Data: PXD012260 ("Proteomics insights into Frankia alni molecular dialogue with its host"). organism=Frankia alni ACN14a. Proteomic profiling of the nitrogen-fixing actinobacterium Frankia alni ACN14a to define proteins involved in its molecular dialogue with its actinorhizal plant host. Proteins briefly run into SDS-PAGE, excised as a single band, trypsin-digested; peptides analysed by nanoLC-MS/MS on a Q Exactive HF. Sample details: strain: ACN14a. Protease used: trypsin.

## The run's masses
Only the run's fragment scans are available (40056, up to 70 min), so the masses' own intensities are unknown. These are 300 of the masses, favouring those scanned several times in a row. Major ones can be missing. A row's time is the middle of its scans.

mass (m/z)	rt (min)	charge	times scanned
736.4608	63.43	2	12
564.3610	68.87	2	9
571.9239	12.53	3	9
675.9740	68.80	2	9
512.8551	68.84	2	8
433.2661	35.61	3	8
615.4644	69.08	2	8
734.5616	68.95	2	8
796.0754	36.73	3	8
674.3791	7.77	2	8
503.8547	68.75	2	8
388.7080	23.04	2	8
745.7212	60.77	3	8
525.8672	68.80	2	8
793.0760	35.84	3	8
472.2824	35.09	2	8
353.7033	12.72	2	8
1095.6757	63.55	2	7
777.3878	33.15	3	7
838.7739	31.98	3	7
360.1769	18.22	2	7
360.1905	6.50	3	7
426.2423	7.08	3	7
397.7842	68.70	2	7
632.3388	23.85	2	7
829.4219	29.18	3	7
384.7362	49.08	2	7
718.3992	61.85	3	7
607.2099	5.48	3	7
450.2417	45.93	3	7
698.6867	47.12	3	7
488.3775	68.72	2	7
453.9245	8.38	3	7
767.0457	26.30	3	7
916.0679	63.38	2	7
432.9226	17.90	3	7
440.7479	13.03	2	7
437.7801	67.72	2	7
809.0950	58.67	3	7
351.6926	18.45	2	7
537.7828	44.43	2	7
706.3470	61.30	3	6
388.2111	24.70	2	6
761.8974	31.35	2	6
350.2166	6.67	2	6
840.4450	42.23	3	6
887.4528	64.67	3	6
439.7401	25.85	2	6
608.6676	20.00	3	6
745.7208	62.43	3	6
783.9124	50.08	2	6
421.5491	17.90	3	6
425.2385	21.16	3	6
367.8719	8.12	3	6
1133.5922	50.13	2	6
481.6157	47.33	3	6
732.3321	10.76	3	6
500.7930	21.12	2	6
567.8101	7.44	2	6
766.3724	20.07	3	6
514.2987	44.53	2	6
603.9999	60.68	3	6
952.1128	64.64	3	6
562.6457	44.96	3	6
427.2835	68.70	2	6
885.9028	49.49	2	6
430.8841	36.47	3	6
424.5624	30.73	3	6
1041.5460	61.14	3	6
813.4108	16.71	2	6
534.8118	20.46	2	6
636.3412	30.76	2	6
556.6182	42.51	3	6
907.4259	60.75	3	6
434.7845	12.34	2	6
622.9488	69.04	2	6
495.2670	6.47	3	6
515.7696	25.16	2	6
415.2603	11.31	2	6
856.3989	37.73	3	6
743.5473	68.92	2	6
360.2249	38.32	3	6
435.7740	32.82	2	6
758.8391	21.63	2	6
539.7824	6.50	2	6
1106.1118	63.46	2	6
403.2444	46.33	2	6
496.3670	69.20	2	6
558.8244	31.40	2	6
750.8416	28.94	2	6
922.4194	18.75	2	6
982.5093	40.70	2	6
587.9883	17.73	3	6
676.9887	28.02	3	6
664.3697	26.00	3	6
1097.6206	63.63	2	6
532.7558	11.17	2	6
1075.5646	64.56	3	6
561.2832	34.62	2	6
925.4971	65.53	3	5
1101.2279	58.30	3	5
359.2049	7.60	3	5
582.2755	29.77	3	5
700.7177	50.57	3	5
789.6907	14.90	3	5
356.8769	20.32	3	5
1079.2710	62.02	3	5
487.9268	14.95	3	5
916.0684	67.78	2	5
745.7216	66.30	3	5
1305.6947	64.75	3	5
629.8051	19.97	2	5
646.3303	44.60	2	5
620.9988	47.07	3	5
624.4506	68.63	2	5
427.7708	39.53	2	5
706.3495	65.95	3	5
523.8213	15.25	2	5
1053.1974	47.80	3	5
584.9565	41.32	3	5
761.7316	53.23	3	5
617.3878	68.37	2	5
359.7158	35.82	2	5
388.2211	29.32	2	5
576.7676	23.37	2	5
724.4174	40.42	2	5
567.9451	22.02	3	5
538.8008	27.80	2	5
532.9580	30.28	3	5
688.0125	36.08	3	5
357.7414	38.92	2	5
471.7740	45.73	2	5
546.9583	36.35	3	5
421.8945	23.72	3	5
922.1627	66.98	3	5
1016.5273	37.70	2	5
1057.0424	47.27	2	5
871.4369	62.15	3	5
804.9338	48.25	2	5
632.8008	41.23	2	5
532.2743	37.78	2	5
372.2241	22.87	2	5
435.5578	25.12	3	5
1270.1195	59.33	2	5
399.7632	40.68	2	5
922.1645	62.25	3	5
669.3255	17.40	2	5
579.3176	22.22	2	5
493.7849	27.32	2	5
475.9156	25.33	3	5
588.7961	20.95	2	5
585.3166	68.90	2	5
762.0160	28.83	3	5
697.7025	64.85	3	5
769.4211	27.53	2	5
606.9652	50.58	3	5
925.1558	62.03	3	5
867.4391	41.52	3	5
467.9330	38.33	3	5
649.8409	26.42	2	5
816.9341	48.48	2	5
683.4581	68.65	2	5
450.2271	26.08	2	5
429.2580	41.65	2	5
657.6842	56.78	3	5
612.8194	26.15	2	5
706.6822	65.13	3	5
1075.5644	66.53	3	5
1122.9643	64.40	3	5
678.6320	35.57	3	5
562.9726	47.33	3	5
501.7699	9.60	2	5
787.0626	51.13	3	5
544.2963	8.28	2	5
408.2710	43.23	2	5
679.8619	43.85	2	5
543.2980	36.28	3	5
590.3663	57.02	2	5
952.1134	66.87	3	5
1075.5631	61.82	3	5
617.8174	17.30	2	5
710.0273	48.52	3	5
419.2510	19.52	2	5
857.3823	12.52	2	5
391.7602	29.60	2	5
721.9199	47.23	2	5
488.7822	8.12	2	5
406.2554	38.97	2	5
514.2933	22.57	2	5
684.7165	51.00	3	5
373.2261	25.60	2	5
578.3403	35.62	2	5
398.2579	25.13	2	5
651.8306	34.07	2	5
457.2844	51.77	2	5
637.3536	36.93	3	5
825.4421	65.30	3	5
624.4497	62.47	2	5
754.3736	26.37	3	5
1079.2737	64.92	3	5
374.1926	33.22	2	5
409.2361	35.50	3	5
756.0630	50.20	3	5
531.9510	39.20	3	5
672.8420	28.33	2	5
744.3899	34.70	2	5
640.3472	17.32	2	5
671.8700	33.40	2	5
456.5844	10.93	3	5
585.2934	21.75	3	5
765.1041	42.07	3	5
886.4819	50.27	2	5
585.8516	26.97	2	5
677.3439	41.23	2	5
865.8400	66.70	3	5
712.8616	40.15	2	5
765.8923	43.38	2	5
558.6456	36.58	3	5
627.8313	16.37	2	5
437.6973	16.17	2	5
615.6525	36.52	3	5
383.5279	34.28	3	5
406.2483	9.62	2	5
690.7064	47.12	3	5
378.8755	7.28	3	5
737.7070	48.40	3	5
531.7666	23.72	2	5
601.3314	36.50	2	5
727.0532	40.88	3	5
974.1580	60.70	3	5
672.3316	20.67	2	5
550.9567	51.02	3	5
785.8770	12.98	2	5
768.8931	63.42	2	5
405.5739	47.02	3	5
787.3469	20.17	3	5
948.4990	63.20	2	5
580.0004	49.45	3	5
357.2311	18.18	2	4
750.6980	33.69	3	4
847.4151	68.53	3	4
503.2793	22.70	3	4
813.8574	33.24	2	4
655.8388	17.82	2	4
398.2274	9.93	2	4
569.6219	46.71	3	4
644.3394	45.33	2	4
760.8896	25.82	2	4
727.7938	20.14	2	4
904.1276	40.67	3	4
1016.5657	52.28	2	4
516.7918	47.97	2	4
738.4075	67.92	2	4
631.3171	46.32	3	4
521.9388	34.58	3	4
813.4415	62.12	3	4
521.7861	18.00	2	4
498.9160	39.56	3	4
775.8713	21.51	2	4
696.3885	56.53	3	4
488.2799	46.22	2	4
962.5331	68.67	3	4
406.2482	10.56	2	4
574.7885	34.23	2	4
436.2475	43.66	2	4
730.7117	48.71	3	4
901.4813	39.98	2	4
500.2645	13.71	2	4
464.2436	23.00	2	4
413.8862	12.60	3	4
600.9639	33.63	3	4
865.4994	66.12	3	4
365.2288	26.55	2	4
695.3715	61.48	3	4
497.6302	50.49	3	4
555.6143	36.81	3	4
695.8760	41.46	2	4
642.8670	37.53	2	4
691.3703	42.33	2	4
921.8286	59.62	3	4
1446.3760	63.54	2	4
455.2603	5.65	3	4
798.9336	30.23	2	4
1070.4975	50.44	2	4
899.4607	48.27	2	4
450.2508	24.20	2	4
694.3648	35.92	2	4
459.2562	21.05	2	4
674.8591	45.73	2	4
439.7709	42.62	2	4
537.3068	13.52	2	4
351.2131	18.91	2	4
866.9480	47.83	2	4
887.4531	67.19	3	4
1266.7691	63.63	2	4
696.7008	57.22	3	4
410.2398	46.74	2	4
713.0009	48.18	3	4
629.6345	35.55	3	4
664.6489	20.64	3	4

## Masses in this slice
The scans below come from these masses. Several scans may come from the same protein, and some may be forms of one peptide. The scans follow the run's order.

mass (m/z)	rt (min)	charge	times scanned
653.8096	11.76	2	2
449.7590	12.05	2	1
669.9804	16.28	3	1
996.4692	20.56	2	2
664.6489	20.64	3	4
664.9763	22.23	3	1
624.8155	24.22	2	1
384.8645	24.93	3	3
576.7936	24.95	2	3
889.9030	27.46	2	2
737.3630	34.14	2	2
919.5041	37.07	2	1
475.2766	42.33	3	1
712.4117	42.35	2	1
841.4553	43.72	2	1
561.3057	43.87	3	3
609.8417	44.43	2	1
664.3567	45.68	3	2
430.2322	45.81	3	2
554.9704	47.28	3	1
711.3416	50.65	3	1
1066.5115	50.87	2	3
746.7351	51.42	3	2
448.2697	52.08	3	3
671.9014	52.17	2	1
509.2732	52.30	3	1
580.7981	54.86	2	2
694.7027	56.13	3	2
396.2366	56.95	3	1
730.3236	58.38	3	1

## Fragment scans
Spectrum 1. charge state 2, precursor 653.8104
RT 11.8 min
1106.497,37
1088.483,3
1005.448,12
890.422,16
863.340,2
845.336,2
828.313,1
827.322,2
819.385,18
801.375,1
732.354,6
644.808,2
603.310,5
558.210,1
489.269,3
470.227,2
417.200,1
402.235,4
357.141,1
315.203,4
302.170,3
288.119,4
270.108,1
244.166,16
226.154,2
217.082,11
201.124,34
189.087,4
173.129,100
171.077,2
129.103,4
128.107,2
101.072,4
Proposed sequence: TVTDASENSSAPK (99%)
From: Molybdate-binding protein (FRAAL3835, Q0RJ35)
Peak assignments: a2 = 173.129, y11 = 1106.497, b2 = 201.124, y8 = 819.385, y2 = 244.166, y9 = 890.422, y10 = 1005.448, internal TD = 217.082, y7 = 732.354, y6 = 603.310, y3 = 315.203, internal TDA = 288.119, y1-H2O = 129.103, y4 = 402.235, internal TD-CO = 189.087, b3 = 302.170, y11-H2O = 1088.483, y5 = 489.269, y2-H2O = 226.154, precursor-H2O^2 = 644.808, b5-H2O = 470.227, b4 = 417.200, y8-H2O = 801.375, internal TDA-H2O = 270.108

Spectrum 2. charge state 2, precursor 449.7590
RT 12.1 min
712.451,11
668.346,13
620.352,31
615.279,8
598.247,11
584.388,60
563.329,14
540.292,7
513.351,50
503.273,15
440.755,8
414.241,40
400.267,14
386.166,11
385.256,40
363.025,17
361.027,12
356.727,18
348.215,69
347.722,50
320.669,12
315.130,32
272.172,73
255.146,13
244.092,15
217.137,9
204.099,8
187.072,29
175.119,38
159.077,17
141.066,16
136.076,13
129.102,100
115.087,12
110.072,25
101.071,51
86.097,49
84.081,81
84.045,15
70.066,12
Proposed sequence: ADQAKLPR (99%)
From: Phosphoenolpyruvate carboxykinase [GTP] (pckG, Q0RCJ7)
Peak assignments: Imm-K-NH3 = 84.081, y2 = 272.172, y6-NH3^2 = 348.215, y5 = 584.388, Imm-Q = 101.071, y4 = 513.351, Imm-L/I = 86.097, y7^2 = 414.241, y3 = 385.256, y1 = 175.119, b3 = 315.130, b2 = 187.072, y6^2 = 356.727, a2 = 159.077, Imm-Q-NH3 = 84.045, internal DQ = 244.092, y2-NH3 = 255.146, Imm-P = 70.066, y6 = 712.451, b4 = 386.166, precursor-H2O^2 = 440.755

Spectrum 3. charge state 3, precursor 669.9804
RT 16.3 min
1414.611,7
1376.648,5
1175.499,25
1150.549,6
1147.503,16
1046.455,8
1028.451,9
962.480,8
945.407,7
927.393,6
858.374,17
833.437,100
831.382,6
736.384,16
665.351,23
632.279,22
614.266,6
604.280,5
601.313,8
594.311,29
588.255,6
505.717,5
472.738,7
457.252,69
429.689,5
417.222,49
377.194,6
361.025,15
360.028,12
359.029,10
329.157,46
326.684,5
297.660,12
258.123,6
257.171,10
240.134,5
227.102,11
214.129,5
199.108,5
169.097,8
Proposed sequence: GRDW[Oxidation]TPESTEPAAHPNAR (70%); something unlisted (30%)
From: Phosphoenolpyruvate carboxykinase [GTP] (pckG, Q0RCJ7), if the peptide is right
Peak assignments: y8 = 833.437, y4 = 457.252, y8^2 = 417.222, b3 = 329.157, y5 = 594.311, b10 = 1175.499, y6 = 665.351, b5 = 632.279, b7 = 858.374, y7 = 736.384, a10 = 1147.503, y5^2 = 297.660, internal PE = 227.102, b9-H2O = 1028.451, internal PA = 169.097, y9 = 962.480, b9 = 1046.455, y9-H2O^2 = 472.738, b8 = 945.407, b13 = 1414.611, b5-H2O = 614.266, b8-H2O = 927.393, y11 = 1150.549, y15-H2O^2 = 831.382, b10^2 = 588.255, internal PAAH = 377.194, internal TP = 199.108, b7^2 = 429.689, internal PAA = 240.134, y13 = 1376.648, a5 = 604.280, b2 = 214.129

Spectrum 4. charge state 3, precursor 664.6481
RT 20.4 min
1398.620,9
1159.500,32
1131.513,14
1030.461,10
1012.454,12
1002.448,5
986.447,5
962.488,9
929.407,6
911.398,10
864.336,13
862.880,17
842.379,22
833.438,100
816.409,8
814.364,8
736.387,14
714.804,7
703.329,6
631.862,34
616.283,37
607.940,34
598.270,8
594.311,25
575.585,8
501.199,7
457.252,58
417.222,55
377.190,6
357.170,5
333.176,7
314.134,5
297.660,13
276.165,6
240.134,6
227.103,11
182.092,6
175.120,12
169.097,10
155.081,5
Proposed sequence: GRDWTPESTEPAAHPNAR (99%)
From: Phosphoenolpyruvate carboxykinase [GTP] (pckG, Q0RCJ7)
Peak assignments: y8 = 833.438, y4 = 457.252, y8^2 = 417.222, b5 = 616.283, b10 = 1159.500, y5 = 594.311, b7 = 842.379, a10 = 1131.513, y7 = 736.387, y5^2 = 297.660, b9-H2O = 1012.454, y1 = 175.120, internal PE = 227.103, b8-H2O = 911.398, internal PA = 169.097, b9 = 1030.461, b13 = 1398.620, y9 = 962.488, y8-NH3 = 816.409, b5-H2O = 598.270, y6^2 = 333.176, b8 = 929.407, internal PAA = 240.134, internal PAAH = 377.190, b6^2 = 357.170, internal PES = 314.134

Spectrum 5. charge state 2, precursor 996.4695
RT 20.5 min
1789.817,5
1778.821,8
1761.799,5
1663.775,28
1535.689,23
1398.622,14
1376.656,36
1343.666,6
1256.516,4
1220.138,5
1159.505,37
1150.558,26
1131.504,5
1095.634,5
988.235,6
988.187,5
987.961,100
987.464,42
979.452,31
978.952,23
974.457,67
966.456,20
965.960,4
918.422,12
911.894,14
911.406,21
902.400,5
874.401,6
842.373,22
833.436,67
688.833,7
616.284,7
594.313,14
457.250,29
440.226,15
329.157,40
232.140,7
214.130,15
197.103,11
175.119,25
Same neutral mass as scan 4, at another charge and at about the same time. Shared peaks include that scan's b5, b7, b10, b13, y1, y4, y5 and y8.
Proposed sequence: GRDWTPESTEPAAHPNAR (90%)
From: Phosphoenolpyruvate carboxykinase [GTP] (pckG, Q0RCJ7)
Peak assignments: precursor-NH3^2 = 987.961, y8 = 833.436, precursor-H2O^2 = 987.464, b3 = 329.157, b10 = 1159.505, y13 = 1376.656, y4 = 457.250, y15 = 1663.775, y11 = 1150.558, y1 = 175.119, b14 = 1535.689, b7 = 842.373, b8-H2O = 911.406, b2 = 214.130, y4-NH3 = 440.226, b13 = 1398.622, y5 = 594.313, b2-NH3 = 197.103, y16 = 1778.821, b5 = 616.284, y13^2 = 688.833, y16-NH3 = 1761.799, a10 = 1131.504

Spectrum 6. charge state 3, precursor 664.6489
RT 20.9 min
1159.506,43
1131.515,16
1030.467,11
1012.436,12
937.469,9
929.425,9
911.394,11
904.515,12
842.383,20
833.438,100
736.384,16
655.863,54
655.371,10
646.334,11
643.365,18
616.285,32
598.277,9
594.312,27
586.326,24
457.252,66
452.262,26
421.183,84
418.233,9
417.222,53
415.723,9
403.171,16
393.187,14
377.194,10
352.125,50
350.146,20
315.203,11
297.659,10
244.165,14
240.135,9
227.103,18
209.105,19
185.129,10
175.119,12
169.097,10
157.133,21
The same neutral mass as scan 5, in a different charge state and at about the same time. Shared peaks include scan 5's b5, b7, b10, y1, y4, y5 and y8.
Proposed sequence: GRDWTPESTEPAAHPNAR (99%)
From: Phosphoenolpyruvate carboxykinase [GTP] (pckG, Q0RCJ7)
Peak assignments: y8 = 833.438, y4 = 457.252, y8^2 = 417.222, b10 = 1159.506, b5 = 616.285, y5 = 594.312, b7 = 842.383, internal AH = 209.105, internal PE = 227.103, y7 = 736.384, a10 = 1131.515, y1 = 175.119, b9 = 1030.467, b8-H2O = 911.394, internal PA = 169.097, y5^2 = 297.659, internal PAAH = 377.194, internal PAA = 240.135, b5-H2O = 598.277

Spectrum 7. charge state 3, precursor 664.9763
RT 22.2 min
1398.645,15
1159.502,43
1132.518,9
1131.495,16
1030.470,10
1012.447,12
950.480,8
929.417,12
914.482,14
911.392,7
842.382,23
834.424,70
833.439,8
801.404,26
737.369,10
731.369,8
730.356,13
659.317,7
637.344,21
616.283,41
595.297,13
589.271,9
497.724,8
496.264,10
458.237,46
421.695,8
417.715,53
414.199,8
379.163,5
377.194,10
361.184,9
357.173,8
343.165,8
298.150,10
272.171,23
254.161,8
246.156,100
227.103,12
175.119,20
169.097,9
Relative to scan 6, this peptide measures about 0.98 Da heavier. Recurring here: scan 6's b5, b7, b9, b10 and y1. Shifted by that mass, divided by the ion's charge: scan 6's y4 to 458.237, y5 to 595.297, y5^2 to 298.150, y7 to 737.369, y8 to 834.424.
Proposed sequence: GRDWTPESTEPAAHPN[Deamidated]AR (99%)
From: Phosphoenolpyruvate carboxykinase [GTP] (pckG, Q0RCJ7)
Peak assignments: y2 = 246.156, y8 = 834.424, y8^2 = 417.715, y4 = 458.237, b10 = 1159.502, b5 = 616.283, b7 = 842.382, y1 = 175.119, b13 = 1398.645, y5 = 595.297, b8 = 929.417, b9-H2O = 1012.447, internal PE = 227.103, y7 = 737.369, internal PAAH = 377.194, b9 = 1030.470, y5^2 = 298.150, y3 = 361.184, internal PAAHPN[Deamidated] = 589.271, internal PA = 169.097, b7^2 = 421.695, b6^2 = 357.173, b8-H2O = 911.392

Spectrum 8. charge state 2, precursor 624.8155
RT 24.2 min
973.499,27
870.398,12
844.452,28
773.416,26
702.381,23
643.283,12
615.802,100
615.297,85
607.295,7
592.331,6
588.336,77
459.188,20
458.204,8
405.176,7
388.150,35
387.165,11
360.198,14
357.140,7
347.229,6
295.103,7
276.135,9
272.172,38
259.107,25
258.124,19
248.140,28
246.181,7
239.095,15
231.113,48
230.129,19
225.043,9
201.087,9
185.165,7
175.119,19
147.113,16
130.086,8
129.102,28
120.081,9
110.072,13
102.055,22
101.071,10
Proposed sequence: QFEAANPGSTVK (99%)
From: Molybdate-binding protein (FRAAL3835, Q0RJ35)
Peak assignments: y6 = 588.336, b3-NH3 = 388.150, y1-H2O = 129.102, y9 = 844.452, a2 = 248.140, y10 = 973.499, y8 = 773.416, b2-NH3 = 259.107, y7 = 702.381, Imm-E = 102.055, b4-NH3 = 459.188, b2-H2O = 258.124, y1 = 147.113, b6-H2O = 643.283, b3-H2O = 387.165, a1 = 101.071, b2 = 276.135, internal EA = 201.087, Imm-F = 120.081, b4-H2O = 458.204, y1-NH3 = 130.086, y2 = 246.181, b3 = 405.176, y3 = 347.229

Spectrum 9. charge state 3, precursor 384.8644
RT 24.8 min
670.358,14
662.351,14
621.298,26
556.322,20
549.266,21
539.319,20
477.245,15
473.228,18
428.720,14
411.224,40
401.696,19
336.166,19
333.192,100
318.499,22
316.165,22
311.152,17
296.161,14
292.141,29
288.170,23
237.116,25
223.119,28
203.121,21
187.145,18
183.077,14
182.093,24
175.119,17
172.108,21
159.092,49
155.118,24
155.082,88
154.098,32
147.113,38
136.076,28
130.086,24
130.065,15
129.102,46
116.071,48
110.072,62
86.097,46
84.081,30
Proposed sequence: QAPGHLTDWK (99%)
From: Phosphoenolpyruvate carboxykinase [GTP] (pckG, Q0RCJ7)
Peak assignments: y2 = 333.192, internal PG = 155.082, Imm-H = 110.072, Imm-W = 159.092, y1-H2O = 129.102, Imm-L/I = 86.097, y1 = 147.113, Imm-K-NH3 = 84.081, internal PGH = 292.141, internal PGHLTD = 621.298, b5-H2O^2 = 237.116, y1-NH3 = 130.086, b2-H2O = 182.093, y8^3 = 318.499, y2-NH3 = 316.165, a2 = 172.108, y4 = 549.266, b4-H2O = 336.166, b8-H2O^2 = 401.696, b5-H2O = 473.228, y8^2 = 477.245, y5 = 662.351, y7^2 = 428.720, b2-NH3 = 183.077

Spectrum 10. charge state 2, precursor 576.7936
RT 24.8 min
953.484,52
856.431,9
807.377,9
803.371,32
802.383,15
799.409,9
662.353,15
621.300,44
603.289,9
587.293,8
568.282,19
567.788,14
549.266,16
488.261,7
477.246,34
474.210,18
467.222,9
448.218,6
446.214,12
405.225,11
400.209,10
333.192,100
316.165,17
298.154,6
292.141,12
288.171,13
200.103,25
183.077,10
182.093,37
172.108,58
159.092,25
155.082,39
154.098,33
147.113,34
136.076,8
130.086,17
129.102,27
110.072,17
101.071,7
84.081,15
The same neutral mass as scan 9, in a different charge state and at about the same time. The peaks in common include that scan's y1, y2, y4, y5 and y8^2.
Proposed sequence: QAPGHLTDWK (99%)
From: Phosphoenolpyruvate carboxykinase [GTP] (pckG, Q0RCJ7)
Peak assignments: y2 = 333.192, a2 = 172.108, y8 = 953.484, internal PGHLTD = 621.300, internal PG = 155.082, b2-H2O = 182.093, y1 = 147.113, y8^2 = 477.246, b8-NH3 = 803.371, y1-H2O = 129.102, b2 = 200.103, Imm-W = 159.092, precursor-NH3^2 = 568.282, b5-NH3 = 474.210, Imm-H = 110.072, y1-NH3 = 130.086, y2-NH3 = 316.165, y4 = 549.266, b8-H2O = 802.383, Imm-K-NH3 = 84.081, y5 = 662.353, precursor-H2O^2 = 567.788, internal PGH = 292.141, internal PGHL = 405.225, b2-NH3 = 183.077, y6^2 = 400.209, internal HLTD = 467.222, y6 = 799.409, y7 = 856.431, b6-NH3 = 587.293, a1 = 101.071, y3 = 448.218

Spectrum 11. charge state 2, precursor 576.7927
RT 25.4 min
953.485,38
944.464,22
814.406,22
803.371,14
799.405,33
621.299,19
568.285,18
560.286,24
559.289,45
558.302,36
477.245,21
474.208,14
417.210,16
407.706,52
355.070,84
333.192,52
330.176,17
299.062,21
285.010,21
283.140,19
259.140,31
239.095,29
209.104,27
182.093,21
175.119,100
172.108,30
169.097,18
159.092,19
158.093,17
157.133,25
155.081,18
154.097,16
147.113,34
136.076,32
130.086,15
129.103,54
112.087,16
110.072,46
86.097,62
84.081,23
Same neutral mass as scan 9, at another charge. Shared peaks include that scan's y1, y2 and y8^2.
Proposed sequence: QAPGHLTDWK (90%)
From: Phosphoenolpyruvate carboxykinase [GTP] (pckG, Q0RCJ7)
Peak assignments: Imm-L/I = 86.097, y1-H2O = 129.103, y2 = 333.192, Imm-H = 110.072, y8 = 953.485, y1 = 147.113, y6 = 799.405, a2 = 172.108, Imm-K-NH3 = 84.081, b2-H2O = 182.093, y8^2 = 477.245, internal PGHLTD = 621.299, Imm-W = 159.092, precursor-NH3^2 = 568.285, y1-NH3 = 130.086, b8-NH3 = 803.371, b5-NH3 = 474.208

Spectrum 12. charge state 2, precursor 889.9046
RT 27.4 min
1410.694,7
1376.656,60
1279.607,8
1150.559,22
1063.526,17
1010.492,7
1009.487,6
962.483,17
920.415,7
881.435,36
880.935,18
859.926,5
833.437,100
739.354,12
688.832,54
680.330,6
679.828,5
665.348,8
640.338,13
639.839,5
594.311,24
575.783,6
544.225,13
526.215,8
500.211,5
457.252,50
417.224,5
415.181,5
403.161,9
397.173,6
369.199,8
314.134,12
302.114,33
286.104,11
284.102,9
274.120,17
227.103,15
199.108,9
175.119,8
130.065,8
Relative to scan 4, the neutral mass is about 213.13 Da lighter. Recurring here: scan 4's y1, y4, y5, y8, y8^2 and y9. Shifted by that mass: that scan's b5 to 403.161 (b3 here).
Proposed sequence: DWTPESTEPAAHPNAR (99%)
From: Phosphoenolpyruvate carboxykinase [GTP] (pckG, Q0RCJ7)
Peak assignments: y8 = 833.437, y13 = 1376.656, y13^2 = 688.832, y4 = 457.252, b2 = 302.114, y5 = 594.311, y11 = 1150.559, y9 = 962.483, a2 = 274.120, y10 = 1063.526, internal PE = 227.103, internal PESTE = 544.225, internal PES = 314.134, y14^2 = 739.354, b2-H2O = 284.102, b3 = 403.161, internal TP = 199.108, y6 = 665.348, y1 = 175.119, y12 = 1279.607, y11^2 = 575.783, y13-H2O^2 13C = 680.330, y8^2 = 417.224, y13-H2O^2 = 679.828, internal TPES = 415.181, b4 = 500.211

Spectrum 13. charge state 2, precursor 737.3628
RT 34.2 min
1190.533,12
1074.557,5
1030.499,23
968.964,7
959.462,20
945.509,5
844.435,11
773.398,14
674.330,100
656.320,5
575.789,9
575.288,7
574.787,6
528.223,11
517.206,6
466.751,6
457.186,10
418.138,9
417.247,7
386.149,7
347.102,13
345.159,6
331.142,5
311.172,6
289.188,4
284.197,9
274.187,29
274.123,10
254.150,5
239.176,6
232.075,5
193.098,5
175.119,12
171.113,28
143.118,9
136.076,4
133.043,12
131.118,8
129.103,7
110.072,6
Proposed sequence: VALC[Carbamidomethyl]ADAVPC[Carbamidomethyl]GAAAK (99%)
From: Molybdate-binding protein (FRAAL3835, Q0RJ35)
Peak assignments: y7 = 674.330, b2 = 171.113, y11 = 1030.499, y10 = 959.462, y8 = 773.398, internal C[Carbamidomethyl]AD = 347.102, y12 = 1190.533, Imm-C(cam) = 133.043, y9 = 844.435, internal PC[Carbamidomethyl]GAAA = 528.223, internal PC[Carbamidomethyl]GAA = 457.186, internal LC[Carbamidomethyl] = 274.123, a2 = 143.118, b3 = 284.197, internal C[Carbamidomethyl]ADA = 418.138, internal PC[Carbamidomethyl]GA = 386.149, y1-H2O = 129.103, y5 = 417.247, internal ALC[Carbamidomethyl] = 345.159, internal C[Carbamidomethyl]A = 232.075, y3 = 289.188

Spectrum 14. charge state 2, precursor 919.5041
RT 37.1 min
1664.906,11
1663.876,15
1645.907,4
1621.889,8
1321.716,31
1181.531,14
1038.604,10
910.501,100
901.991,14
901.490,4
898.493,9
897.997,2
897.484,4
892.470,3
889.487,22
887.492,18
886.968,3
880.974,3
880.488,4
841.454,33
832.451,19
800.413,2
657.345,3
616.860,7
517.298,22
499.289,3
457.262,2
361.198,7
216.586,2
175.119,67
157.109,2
Proposed sequence: RATAVPLVTEAPDWRR (90%)
From: Phosphoenolpyruvate carboxykinase [GTP] (pckG, Q0RCJ7)
Peak assignments: precursor-H2O^2 = 910.501, y1 = 175.119, y15^2 = 841.454, b13 = 1321.716, y3 = 517.298, b15^2 = 832.451, b15 = 1663.876, y15-NH3 = 1664.906, b10 = 1038.604, b15-H2O = 1645.907, b5 = 499.289, y6 = 800.413, y1-H2O = 157.109

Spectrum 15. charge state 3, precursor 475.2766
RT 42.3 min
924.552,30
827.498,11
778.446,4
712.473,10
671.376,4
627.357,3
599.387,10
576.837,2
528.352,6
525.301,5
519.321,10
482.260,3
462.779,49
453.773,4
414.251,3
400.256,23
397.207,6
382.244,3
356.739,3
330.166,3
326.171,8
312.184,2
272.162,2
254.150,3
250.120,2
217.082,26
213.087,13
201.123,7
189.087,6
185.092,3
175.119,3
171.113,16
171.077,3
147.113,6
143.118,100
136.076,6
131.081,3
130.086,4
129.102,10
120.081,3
Proposed sequence: GITDLPDLAKPGVK (99%)
From: Molybdate-binding protein (FRAAL3835, Q0RJ35)
Peak assignments: a2 = 143.118, y9^2 = 462.779, y9 = 924.552, internal TD = 217.082, y4 = 400.256, b2 = 171.113, internal PD = 213.087, y8 = 827.498, y7 = 712.473, y6 = 599.387, y1-H2O = 129.102, y10^2 = 519.321, internal DLP = 326.171, internal PDLA = 397.207, y1 = 147.113, y5 = 528.352, internal TD-CO = 189.087, internal PDLAK = 525.301, y1-NH3 = 130.086, y9-H2O^2 = 453.773, internal ITD = 330.166, y12^2 = 627.357, b5-H2O = 482.260, y4-H2O = 382.244, y7^2 = 356.739, b3-H2O = 254.150, y8^2 = 414.251, internal PD-CO = 185.092, b3 = 272.162, y11^2 = 576.837

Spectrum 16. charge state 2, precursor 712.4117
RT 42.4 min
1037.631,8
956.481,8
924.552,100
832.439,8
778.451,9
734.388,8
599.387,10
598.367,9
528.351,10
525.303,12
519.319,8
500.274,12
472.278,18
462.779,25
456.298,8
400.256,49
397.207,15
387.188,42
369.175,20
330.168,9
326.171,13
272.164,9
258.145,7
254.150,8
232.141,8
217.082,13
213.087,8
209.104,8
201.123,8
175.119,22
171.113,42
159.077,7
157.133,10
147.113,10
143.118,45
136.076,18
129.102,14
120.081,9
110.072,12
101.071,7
The same neutral mass as scan 15, in a different charge state and at about the same time. Recurring here: scan 15's b2, y1, y4, y5, y6, y9, y9^2 and y10^2.
Proposed sequence: GITDLPDLAKPGVK (99%)
From: Molybdate-binding protein (FRAAL3835, Q0RJ35)
Peak assignments: y9 = 924.552, y4 = 400.256, a2 = 143.118, b2 = 171.113, b4 = 387.188, y9^2 = 462.779, b4-H2O = 369.175, a5 = 472.278, internal PDLA = 397.207, y1-H2O = 129.102, internal TD = 217.082, internal DLP = 326.171, internal PDLAK = 525.303, b5 = 500.274, y5 = 528.351, y6 = 599.387, y1 = 147.113, internal ITD = 330.168, y10^2 = 519.319, b3-H2O = 254.150, internal PD = 213.087, y10 = 1037.631

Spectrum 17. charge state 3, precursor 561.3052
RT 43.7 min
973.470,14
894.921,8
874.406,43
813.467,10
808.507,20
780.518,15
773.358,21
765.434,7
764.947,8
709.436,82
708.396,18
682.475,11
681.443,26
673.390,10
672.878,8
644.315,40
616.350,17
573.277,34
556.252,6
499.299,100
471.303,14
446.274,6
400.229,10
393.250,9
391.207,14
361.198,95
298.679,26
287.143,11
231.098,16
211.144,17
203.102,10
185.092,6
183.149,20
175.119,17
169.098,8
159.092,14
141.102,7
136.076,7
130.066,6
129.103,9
Relative to scan 14, this peptide measures about 156.10 Da lighter. Shared peaks include that scan's b5 and y1. Moved by the same mass: that scan's y3 to 361.198 (y2 here), y6 to 644.315 (y5 here).
Proposed sequence: RATAVPLVTEAPDWR (99%)
From: Phosphoenolpyruvate carboxykinase [GTP] (pckG, Q0RCJ7)
Peak assignments: b5 = 499.299, y2 = 361.198, b7 = 709.436, y7 = 874.406, y5 = 644.315, y4 = 573.277, b6^2 = 298.679, a7 = 681.443, y6 = 773.358, b8 = 808.507, internal PL-CO = 183.149, y1 = 175.119, internal PL = 211.144, internal TE = 231.098, Imm-W = 159.092, y8 = 973.470, a5 = 471.303, y4^2 = 287.143, b4 = 400.229, internal TE-CO = 203.102, internal AP = 169.098, internal AP-CO = 141.102, b9-H2O^2 = 446.274, y4-NH3 = 556.252

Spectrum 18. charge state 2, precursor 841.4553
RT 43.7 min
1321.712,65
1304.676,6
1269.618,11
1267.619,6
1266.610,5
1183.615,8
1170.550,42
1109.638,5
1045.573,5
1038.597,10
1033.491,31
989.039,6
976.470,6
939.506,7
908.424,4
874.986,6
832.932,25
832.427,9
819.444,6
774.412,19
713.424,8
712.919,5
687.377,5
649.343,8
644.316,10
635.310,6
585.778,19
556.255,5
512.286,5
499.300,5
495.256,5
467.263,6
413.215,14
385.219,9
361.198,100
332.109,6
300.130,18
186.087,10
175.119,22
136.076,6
Same neutral mass as scan 17, at another charge and at about the same time. The peaks in common include that scan's b5, y1, y2 and y5.
Proposed sequence: RATAVPLVTEAPDWR (90%)
From: Phosphoenolpyruvate carboxykinase [GTP] (pckG, Q0RCJ7)
Peak assignments: y2 = 361.198, b13 = 1321.712, y1 = 175.119, y5 = 644.316, b10 = 1038.597, y10 = 1183.615, b13-NH3 = 1304.676, y4-NH3 = 556.255, b11 = 1109.638, b5 = 499.300

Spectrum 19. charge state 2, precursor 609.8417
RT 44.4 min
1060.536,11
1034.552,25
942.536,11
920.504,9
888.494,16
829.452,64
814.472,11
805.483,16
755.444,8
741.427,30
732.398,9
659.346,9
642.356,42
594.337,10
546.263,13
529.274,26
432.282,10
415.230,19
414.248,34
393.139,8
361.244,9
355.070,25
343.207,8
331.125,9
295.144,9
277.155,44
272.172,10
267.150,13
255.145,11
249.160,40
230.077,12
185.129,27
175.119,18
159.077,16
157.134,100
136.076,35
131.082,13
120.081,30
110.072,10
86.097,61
Proposed sequence: AINDYPIATLK (85%); something unlisted (15%)
From: Molybdate-binding protein (FRAAL3835, Q0RJ35)
Peak assignments: a2 = 157.134, Imm-L/I = 86.097, Imm-Y = 136.076, b2 = 185.129, y9 = 1034.552, y7 = 805.483, y4 = 432.282, y3 = 361.244, y8 = 920.504, internal NDY = 393.139

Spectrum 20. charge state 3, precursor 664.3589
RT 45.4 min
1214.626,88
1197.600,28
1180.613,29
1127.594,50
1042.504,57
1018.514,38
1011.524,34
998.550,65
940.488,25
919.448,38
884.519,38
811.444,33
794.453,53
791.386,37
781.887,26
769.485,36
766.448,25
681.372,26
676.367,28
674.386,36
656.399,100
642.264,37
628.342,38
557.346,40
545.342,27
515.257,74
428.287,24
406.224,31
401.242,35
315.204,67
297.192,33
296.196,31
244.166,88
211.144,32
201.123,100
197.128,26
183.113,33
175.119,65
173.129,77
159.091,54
Proposed sequence: GDRLPAALWAEHEALVSR (90%)
From: Phosphoenolpyruvate carboxykinase [GTP] (pckG, Q0RCJ7)
Peak assignments: y1 = 175.119, Imm-W = 159.091, b8 = 794.453, y6 = 674.386, y9 = 1011.524, y7 = 811.444, y7^2 = 406.224, b11 = 1180.613, y10 = 1197.600, y5 = 545.342, b7 = 681.372, y8 = 940.488

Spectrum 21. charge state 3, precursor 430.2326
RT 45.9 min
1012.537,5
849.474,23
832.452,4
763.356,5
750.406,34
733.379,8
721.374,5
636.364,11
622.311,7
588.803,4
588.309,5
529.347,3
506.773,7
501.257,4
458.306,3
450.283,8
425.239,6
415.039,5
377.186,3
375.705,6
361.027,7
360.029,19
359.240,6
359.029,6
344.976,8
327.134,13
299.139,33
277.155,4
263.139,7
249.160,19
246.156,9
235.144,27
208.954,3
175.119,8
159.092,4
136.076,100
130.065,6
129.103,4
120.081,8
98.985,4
Proposed sequence: IYYVNWFRK (99%)
From: Phosphoenolpyruvate carboxykinase [GTP] (pckG, Q0RCJ7)
Peak assignments: Imm-Y = 136.076, y5 = 750.406, internal YY-CO = 299.139, internal YV-CO = 235.144, y6 = 849.474, a2 = 249.160, internal YY = 327.134, y4 = 636.364, y3 = 450.283, Imm-F = 120.081, y5-NH3 = 733.379, internal YV = 263.139, y7^2 = 506.773, y6^2 = 425.239, y5^2 = 375.705, y8^2 = 588.309, y7 = 1012.537, y6-NH3 = 832.452, y1-H2O = 129.103, Imm-W = 159.092, b2 = 277.155, internal YVN = 377.186

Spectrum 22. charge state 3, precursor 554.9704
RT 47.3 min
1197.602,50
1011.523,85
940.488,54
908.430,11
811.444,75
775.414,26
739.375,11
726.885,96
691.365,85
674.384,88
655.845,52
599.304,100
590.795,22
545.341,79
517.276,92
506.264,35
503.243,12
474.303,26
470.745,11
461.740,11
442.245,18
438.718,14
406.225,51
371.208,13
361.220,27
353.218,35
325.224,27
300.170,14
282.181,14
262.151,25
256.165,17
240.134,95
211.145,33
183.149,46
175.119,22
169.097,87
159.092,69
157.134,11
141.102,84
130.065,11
Compared with scan 20, this peptide measures about 328.17 Da lighter. Shared peaks include that scan's y1, y5, y6, y7, y7^2, y8, y9 and y10.
Proposed sequence: LPAALWAEHEALVSR (99%)
From: Phosphoenolpyruvate carboxykinase [GTP] (pckG, Q0RCJ7)
Peak assignments: y10^2 = 599.304, y13^2 = 726.885, internal PAA = 240.134, y14^3 = 517.276, y6 = 674.384, internal PA = 169.097, y9 = 1011.523, y12^2 = 691.365, internal PA-CO = 141.102, y5 = 545.341, y7 = 811.444, Imm-W = 159.092, y8 = 940.488, y11^2 = 655.845, y7^2 = 406.225, y10 = 1197.602, a2 = 183.149, b4 = 353.218, y9^2 = 506.264, b2 = 211.145, a4 = 325.224, y3 = 361.220, y14^2 = 775.414, y4 = 474.303, y2 = 262.151, y1 = 175.119, y10-NH3^2 = 590.795, internal AALW = 442.245, internal AAL = 256.165, b3 = 282.181, internal LW = 300.170, internal ALW = 371.208, y8^2 = 470.745, y8-H2O^2 = 461.740

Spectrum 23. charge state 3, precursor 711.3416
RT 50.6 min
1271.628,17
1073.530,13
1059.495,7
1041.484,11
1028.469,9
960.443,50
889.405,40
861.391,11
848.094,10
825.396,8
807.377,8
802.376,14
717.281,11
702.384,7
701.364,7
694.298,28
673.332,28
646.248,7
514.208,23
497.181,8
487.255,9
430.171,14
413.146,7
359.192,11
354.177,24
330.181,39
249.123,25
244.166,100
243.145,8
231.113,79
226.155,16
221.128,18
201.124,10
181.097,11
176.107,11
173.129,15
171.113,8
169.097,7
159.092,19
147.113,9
Proposed sequence: FTVPAGQC[Carbamidomethyl]PTIASEWQDPK (99%)
From: Phosphoenolpyruvate carboxykinase [GTP] (pckG, Q0RCJ7)
Peak assignments: y2 = 244.166, b2-H2O = 231.113, y8 = 960.443, y7 = 889.405, b3-H2O = 330.181, y5 = 673.332, b2 = 249.123, internal PAGQ = 354.177, internal PAGQC[Carbamidomethyl] = 514.208, Imm-W = 159.092, a2 = 221.128, y11 = 1271.628, y2-H2O = 226.155, internal TV-CO = 173.129, y6 = 802.376, internal WQD = 430.171, y9 = 1073.530, b10-H2O = 1041.484, b8 = 861.391, y3 = 359.192, internal TV = 201.124, y4 = 487.255, y1 = 147.113, internal PA = 169.097, b7 = 701.364, b10 = 1059.495

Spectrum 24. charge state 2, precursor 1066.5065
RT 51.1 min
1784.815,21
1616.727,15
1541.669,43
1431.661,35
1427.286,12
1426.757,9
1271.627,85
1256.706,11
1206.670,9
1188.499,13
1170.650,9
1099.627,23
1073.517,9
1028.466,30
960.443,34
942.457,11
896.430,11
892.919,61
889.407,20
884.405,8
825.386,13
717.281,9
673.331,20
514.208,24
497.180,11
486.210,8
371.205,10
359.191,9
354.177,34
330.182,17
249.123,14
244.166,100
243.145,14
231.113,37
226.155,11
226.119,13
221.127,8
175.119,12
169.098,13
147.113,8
Same neutral mass as scan 23, at another charge and at about the same time. Recurring here: that scan's y1, y2, y3, y5, y7, y8, y9 and y11.
Proposed sequence: FTVPAGQC[Carbamidomethyl]PTIASEWQDPK (99%)
From: Phosphoenolpyruvate carboxykinase [GTP] (pckG, Q0RCJ7)
Peak assignments: y2 = 244.166, y11 = 1271.627, y16^2 = 892.919, b2-H2O = 231.113, y12 = 1431.661, y8 = 960.443, internal PAGQ = 354.177, internal PAGQC[Carbamidomethyl] = 514.208, y16 = 1784.815, y7 = 889.407, y5 = 673.331, b3-H2O = 330.182, y14 = 1616.727, b2 = 249.123, internal PAG = 226.119, internal PA = 169.098, y2-H2O = 226.155, y17^2 = 942.457, y3 = 359.191, y9 = 1073.517, a2 = 221.127, y16-NH3^2 = 884.405, y1 = 147.113

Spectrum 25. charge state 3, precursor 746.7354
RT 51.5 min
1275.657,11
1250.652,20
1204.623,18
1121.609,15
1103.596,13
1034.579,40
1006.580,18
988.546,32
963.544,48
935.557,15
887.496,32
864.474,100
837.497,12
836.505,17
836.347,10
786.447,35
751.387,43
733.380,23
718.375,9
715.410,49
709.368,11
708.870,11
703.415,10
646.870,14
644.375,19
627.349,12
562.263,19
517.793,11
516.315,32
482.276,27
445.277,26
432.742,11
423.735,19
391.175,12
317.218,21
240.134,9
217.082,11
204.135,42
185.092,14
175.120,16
Proposed sequence: RGVFFGSIVASETTAAQAGAIGK (99%)
From: Phosphoenolpyruvate carboxykinase [GTP] (pckG, Q0RCJ7)
Peak assignments: b8 = 864.474, y8 = 715.410, b9 = 963.544, b7 = 751.387, y2 = 204.135, b10 = 1034.579, y9 = 786.447, y10 = 887.496, y11 = 988.546, y6 = 516.315, b9^2 = 482.276, y5 = 445.277, b7-H2O = 733.380, y3 = 317.218, b12 = 1250.652, y7 = 644.375, b8-H2O^2 = 423.735, y13 = 1204.623, a10 = 1006.580, b11 = 1121.609, b11-H2O = 1103.596, y7-NH3 = 627.349, b10^2 = 517.793, internal SE = 217.082, b8^2 = 432.742, y14 = 1275.657

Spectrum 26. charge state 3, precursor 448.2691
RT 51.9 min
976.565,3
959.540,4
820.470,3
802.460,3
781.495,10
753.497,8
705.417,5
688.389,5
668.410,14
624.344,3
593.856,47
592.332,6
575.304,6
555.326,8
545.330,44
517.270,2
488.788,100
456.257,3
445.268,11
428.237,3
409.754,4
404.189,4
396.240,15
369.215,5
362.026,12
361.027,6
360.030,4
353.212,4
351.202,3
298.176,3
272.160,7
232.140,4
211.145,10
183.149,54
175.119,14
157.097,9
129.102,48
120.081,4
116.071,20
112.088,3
Proposed sequence: GVPISAILFGGRR (99%)
From: Phosphoenolpyruvate carboxykinase [GTP] (pckG, Q0RCJ7)
Peak assignments: y9^2 = 488.788, internal PI-CO = 183.149, a2 = 129.102, y11^2 = 593.856, y10^2 = 545.330, y11^3 = 396.240, y1 = 175.119, y4 = 445.268, internal PI = 211.145, b2 = 157.097, internal ISA = 272.160, y5 = 592.332, y5-NH3 = 575.304, y6-NH3 = 688.389, internal PISA = 369.215, y6 = 705.417, Imm-F = 120.081, y7^2 = 409.754, y9-NH3 = 959.540, y6^2 = 353.212, y4-NH3 = 428.237, internal PIS = 298.176, y9 = 976.565, Imm-R-NH3 = 112.088
Likely co-fragmented peptide: RLADVLLP (2+), giving y1 = 116.071, b4 = 456.257, b5 = 555.326, b6 = 668.410, b7 = 781.495

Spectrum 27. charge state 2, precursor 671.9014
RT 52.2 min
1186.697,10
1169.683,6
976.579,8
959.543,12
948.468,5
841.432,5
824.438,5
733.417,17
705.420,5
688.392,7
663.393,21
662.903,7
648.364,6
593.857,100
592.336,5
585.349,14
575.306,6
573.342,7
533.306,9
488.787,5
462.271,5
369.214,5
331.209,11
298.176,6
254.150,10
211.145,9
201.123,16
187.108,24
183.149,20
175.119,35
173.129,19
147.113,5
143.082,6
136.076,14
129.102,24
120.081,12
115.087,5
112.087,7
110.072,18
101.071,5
Same neutral mass as scan 26, in a different charge state and at about the same time. Shared peaks include scan 26's y1, y5, y6, y9, y9^2 and y11^2.
Proposed sequence: GVPISAILFGGRR (99%)
From: Phosphoenolpyruvate carboxykinase [GTP] (pckG, Q0RCJ7)
Peak assignments: y11^2 = 593.857, y1 = 175.119, a2 = 129.102, precursor-NH3^2 = 663.393, internal PI-CO = 183.149, internal IS-CO = 173.129, internal IS = 201.123, y11-NH3^2 = 585.349, Imm-F = 120.081, y9-NH3 = 959.543, b3 = 254.150, y11 = 1186.697, internal PI = 211.145, y9 = 976.579, precursor-H2O^2 = 662.903, y6-NH3 = 688.392, Imm-R-NH3 = 112.087, internal PIS = 298.176, y5-NH3 = 575.306, y11-NH3 = 1169.683, y6 = 705.420, y5 = 592.336, internal PISA = 369.214, y9^2 = 488.787

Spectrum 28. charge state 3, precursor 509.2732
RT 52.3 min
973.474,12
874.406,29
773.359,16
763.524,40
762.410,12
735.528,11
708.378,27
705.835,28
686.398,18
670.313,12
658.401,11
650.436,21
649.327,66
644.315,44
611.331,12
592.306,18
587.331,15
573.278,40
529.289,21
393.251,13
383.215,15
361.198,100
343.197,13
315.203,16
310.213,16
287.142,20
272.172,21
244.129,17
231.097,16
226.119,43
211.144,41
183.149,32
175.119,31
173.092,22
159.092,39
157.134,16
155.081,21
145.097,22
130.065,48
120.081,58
Compared with scan 17, the neutral mass is about 156.10 Da lighter. The peaks in common include scan 17's y1, y2, y4, y4^2, y5, y6, y7 and y8. Moved by the same mass: that scan's b4 to 244.129 (b3 here), b5 to 343.197 (b4 here).
Proposed sequence: ATAVPLVTEAPDWR (99%)
From: Phosphoenolpyruvate carboxykinase [GTP] (pckG, Q0RCJ7)
Peak assignments: y2 = 361.198, y5 = 644.315, b3-H2O = 226.119, internal PL = 211.144, y4 = 573.278, Imm-W = 159.092, internal PL-CO = 183.149, y1 = 175.119, y7 = 874.406, b2 = 173.092, a2 = 145.097, b2-H2O = 155.081, y4^2 = 287.142, y10^2 = 592.306, b3 = 244.129, internal VPL = 310.213, y6 = 773.359, internal TE = 231.097, a4 = 315.203, b4 = 343.197, y8 = 973.474

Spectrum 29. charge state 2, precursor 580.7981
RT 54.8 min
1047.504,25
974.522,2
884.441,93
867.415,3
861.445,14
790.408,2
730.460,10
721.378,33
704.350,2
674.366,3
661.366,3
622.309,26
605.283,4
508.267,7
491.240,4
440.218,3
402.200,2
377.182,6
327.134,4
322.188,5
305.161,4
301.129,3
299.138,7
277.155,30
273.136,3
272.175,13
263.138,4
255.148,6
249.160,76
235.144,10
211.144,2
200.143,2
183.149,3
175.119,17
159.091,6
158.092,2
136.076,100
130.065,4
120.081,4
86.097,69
Compared with scan 21, the neutral mass is about 128.09 Da lighter. The peaks in common include scan 21's b2. Moved by the same mass: scan 21's y3 to 322.188 (y2 here), y4 to 508.267 (y3 here), y5 to 622.309 (y4 here), y6 to 721.378 (y5 here), y7 to 884.441 (y6 here).
Proposed sequence: IYYVNWFR (99%)
From: Phosphoenolpyruvate carboxykinase [GTP] (pckG, Q0RCJ7)
Peak assignments: Imm-Y = 136.076, y6 = 884.441, a2 = 249.160, Imm-L/I = 86.097, y5 = 721.378, b2 = 277.155, y4 = 622.309, y7 = 1047.504, y1 = 175.119, internal YV-CO = 235.144, internal YY-CO = 299.138, y3 = 508.267, internal YVN = 377.182, Imm-W = 159.091, y2 = 322.188, y4-NH3 = 605.283, internal YY = 327.134, y2-NH3 = 305.161, internal YV = 263.138, Imm-F = 120.081, y3-NH3 = 491.240, y6-NH3 = 867.415, b3 = 440.218, internal NW = 301.129, internal NW-CO = 273.136, y5-NH3 = 704.350, y1-NH3 = 158.092

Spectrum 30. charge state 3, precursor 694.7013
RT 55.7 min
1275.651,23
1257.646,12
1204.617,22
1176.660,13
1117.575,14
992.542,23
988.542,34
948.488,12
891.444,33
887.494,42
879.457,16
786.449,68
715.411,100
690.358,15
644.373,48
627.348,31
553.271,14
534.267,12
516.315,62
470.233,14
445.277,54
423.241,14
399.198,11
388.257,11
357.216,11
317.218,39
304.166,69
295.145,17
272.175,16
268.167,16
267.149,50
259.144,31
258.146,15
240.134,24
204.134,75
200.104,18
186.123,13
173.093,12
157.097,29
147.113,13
Against scan 25, the neutral mass is about 156.10 Da lighter. Shared peaks include that scan's y6, y7, y8, y9, y10, y11, y13 and y14.
Proposed sequence: GVFFGSIVASETTAAQAGAIGK (99%)
From: Phosphoenolpyruvate carboxykinase [GTP] (pckG, Q0RCJ7)
Peak assignments: y8 = 715.411, y2 = 204.134, b3 = 304.166, y9 = 786.449, y6 = 516.315, y5 = 445.277, internal FF-CO = 267.149, y7 = 644.373, y10 = 887.494, y3 = 317.218, y11 = 988.542, y7-NH3 = 627.348, b2 = 157.097, internal GSI-H2O = 240.134, y14 = 1275.651, y13 = 1204.617, internal AQ = 200.104, internal FF = 295.145, internal GSI = 258.146, b7-H2O = 690.358, y12 = 1117.575, y2-H2O = 186.123, y1 = 147.113, y14-H2O = 1257.646, internal TA = 173.093, internal GSIV = 357.216, y4 = 388.257

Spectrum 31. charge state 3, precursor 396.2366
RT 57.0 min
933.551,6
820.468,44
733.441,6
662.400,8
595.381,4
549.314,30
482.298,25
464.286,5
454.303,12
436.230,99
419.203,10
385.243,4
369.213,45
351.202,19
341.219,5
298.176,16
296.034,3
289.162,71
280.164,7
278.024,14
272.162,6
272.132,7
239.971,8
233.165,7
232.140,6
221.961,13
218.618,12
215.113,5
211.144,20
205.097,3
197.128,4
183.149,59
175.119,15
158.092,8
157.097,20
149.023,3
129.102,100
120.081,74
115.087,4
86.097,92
Relative to scan 26, this peptide measures about 156.10 Da lighter. Shared peaks include scan 26's b2 and y1. Moved by the same mass: that scan's y4 to 289.162 (y3 here), y5 to 436.230 (y4 here), y6 to 549.314 (y5 here), y9 to 820.468 (y8 here).
Proposed sequence: GVPISAILFGGR (99%)
From: Phosphoenolpyruvate carboxykinase [GTP] (pckG, Q0RCJ7)
Peak assignments: a2 = 129.102, y4 = 436.230, Imm-L/I = 86.097, Imm-F = 120.081, y3 = 289.162, internal PI-CO = 183.149, internal PISA = 369.213, y8 = 820.468, y5 = 549.314, internal PISAI = 482.298, b2 = 157.097, internal PI = 211.144, internal PIS = 298.176, y1 = 175.119, y4^2 = 218.618, y4-NH3 = 419.203, y1-NH3 = 158.092, y6 = 662.400, y3-NH3 = 272.132, internal PIS-H2O = 280.164, y2 = 232.140, internal ISA = 272.162, y9 = 933.551, y7 = 733.441, y2-NH3 = 215.113, internal PISAIL = 595.381, internal VP = 197.128, internal ISAI = 385.243, internal FG = 205.097

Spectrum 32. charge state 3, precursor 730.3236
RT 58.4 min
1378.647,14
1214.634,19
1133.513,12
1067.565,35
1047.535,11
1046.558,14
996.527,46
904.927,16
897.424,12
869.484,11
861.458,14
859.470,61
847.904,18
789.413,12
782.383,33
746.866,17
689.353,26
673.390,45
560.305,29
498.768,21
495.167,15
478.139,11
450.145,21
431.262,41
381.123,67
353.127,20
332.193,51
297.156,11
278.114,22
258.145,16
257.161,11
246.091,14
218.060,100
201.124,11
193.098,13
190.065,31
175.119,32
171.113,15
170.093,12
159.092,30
Proposed sequence: C[Carbamidomethyl]GYNMADYFAHWLEVGQK (99%)
From: Phosphoenolpyruvate carboxykinase [GTP] (pckG, Q0RCJ7)
Peak assignments: b2 = 218.060, b3 = 381.123, y7 = 859.470, y3 = 332.193, y8 = 996.527, y6 = 673.390, y4 = 431.262, y9 = 1067.565, y13^2 = 782.383, a2 = 190.065, Imm-W = 159.092, y5 = 560.305, y11^2 = 689.353, internal YN = 278.114, y8^2 = 498.768, a3 = 353.127, y10 = 1214.634, y14^2 = 847.904, y12^2 = 746.866, y15^2 = 904.927, y2-NH3 = 258.145, b4 = 495.167, internal NM = 246.091, y2-H2O = 257.161, b4-NH3 = 478.139

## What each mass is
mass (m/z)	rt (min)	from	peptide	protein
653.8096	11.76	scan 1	TVTDASENSSAPK	Molybdate-binding protein (Q0RJ35)
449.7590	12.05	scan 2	ADQAKLPR	pckG
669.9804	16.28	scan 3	GRDW[Oxidation]TPESTEPAAHPNAR (uncertain)	pckG, if the peptide is right
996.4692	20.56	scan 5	GRDWTPESTEPAAHPNAR	pckG
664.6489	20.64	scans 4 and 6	GRDWTPESTEPAAHPNAR	pckG
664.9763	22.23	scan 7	GRDWTPESTEPAAHPN[Deamidated]AR	pckG
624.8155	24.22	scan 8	QFEAANPGSTVK	Molybdate-binding protein (Q0RJ35)
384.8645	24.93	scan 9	QAPGHLTDWK	pckG
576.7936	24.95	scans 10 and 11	QAPGHLTDWK	pckG
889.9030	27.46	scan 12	DWTPESTEPAAHPNAR	pckG
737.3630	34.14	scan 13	VALC[Carbamidomethyl]ADAVPC[Carbamidomethyl]GAAAK	Molybdate-binding protein (Q0RJ35)
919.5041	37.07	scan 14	RATAVPLVTEAPDWRR	pckG
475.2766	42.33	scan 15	GITDLPDLAKPGVK	Molybdate-binding protein (Q0RJ35)
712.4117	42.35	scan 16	GITDLPDLAKPGVK	Molybdate-binding protein (Q0RJ35)
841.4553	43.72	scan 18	RATAVPLVTEAPDWR	pckG
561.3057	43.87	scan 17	RATAVPLVTEAPDWR	pckG
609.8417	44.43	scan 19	AINDYPIATLK	Molybdate-binding protein (Q0RJ35)
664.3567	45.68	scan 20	GDRLPAALWAEHEALVSR	pckG
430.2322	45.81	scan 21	IYYVNWFRK	pckG
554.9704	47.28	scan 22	LPAALWAEHEALVSR	pckG
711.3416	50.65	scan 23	FTVPAGQC[Carbamidomethyl]PTIASEWQDPK	pckG
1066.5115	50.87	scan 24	FTVPAGQC[Carbamidomethyl]PTIASEWQDPK	pckG
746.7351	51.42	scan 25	RGVFFGSIVASETTAAQAGAIGK	pckG
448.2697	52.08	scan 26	GVPISAILFGGRR	pckG
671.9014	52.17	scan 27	GVPISAILFGGRR	pckG
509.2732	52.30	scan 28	ATAVPLVTEAPDWR	pckG
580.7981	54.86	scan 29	IYYVNWFR	pckG
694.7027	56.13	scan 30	GVFFGSIVASETTAAQAGAIGK	pckG
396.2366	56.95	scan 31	GVPISAILFGGR	pckG
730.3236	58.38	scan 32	C[Carbamidomethyl]GYNMADYFAHWLEVGQK	pckG

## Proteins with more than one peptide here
- Scans 1, 8, 13, 15, 16 and 19: 5 peptides of Molybdate-binding protein (FRAAL3835, Q0RJ35). These scans cover residues 23-34, 66-78, 96-124 and 183-193 of its 225 residues.
- Scans 2, 4, 5, 6, 7, 9, 10, 11, 12, 14, 17, 18, 20, 21, 22, 23, 24, 25, 26, 27, 28, 29, 30, 31 and 32: 17 peptides of Phosphoenolpyruvate carboxykinase [GTP] (pckG, Q0RCJ7). These scans cover residues 362-458, 470-504 and 587-604 of its 607 residues. Scan 3 may belong here too.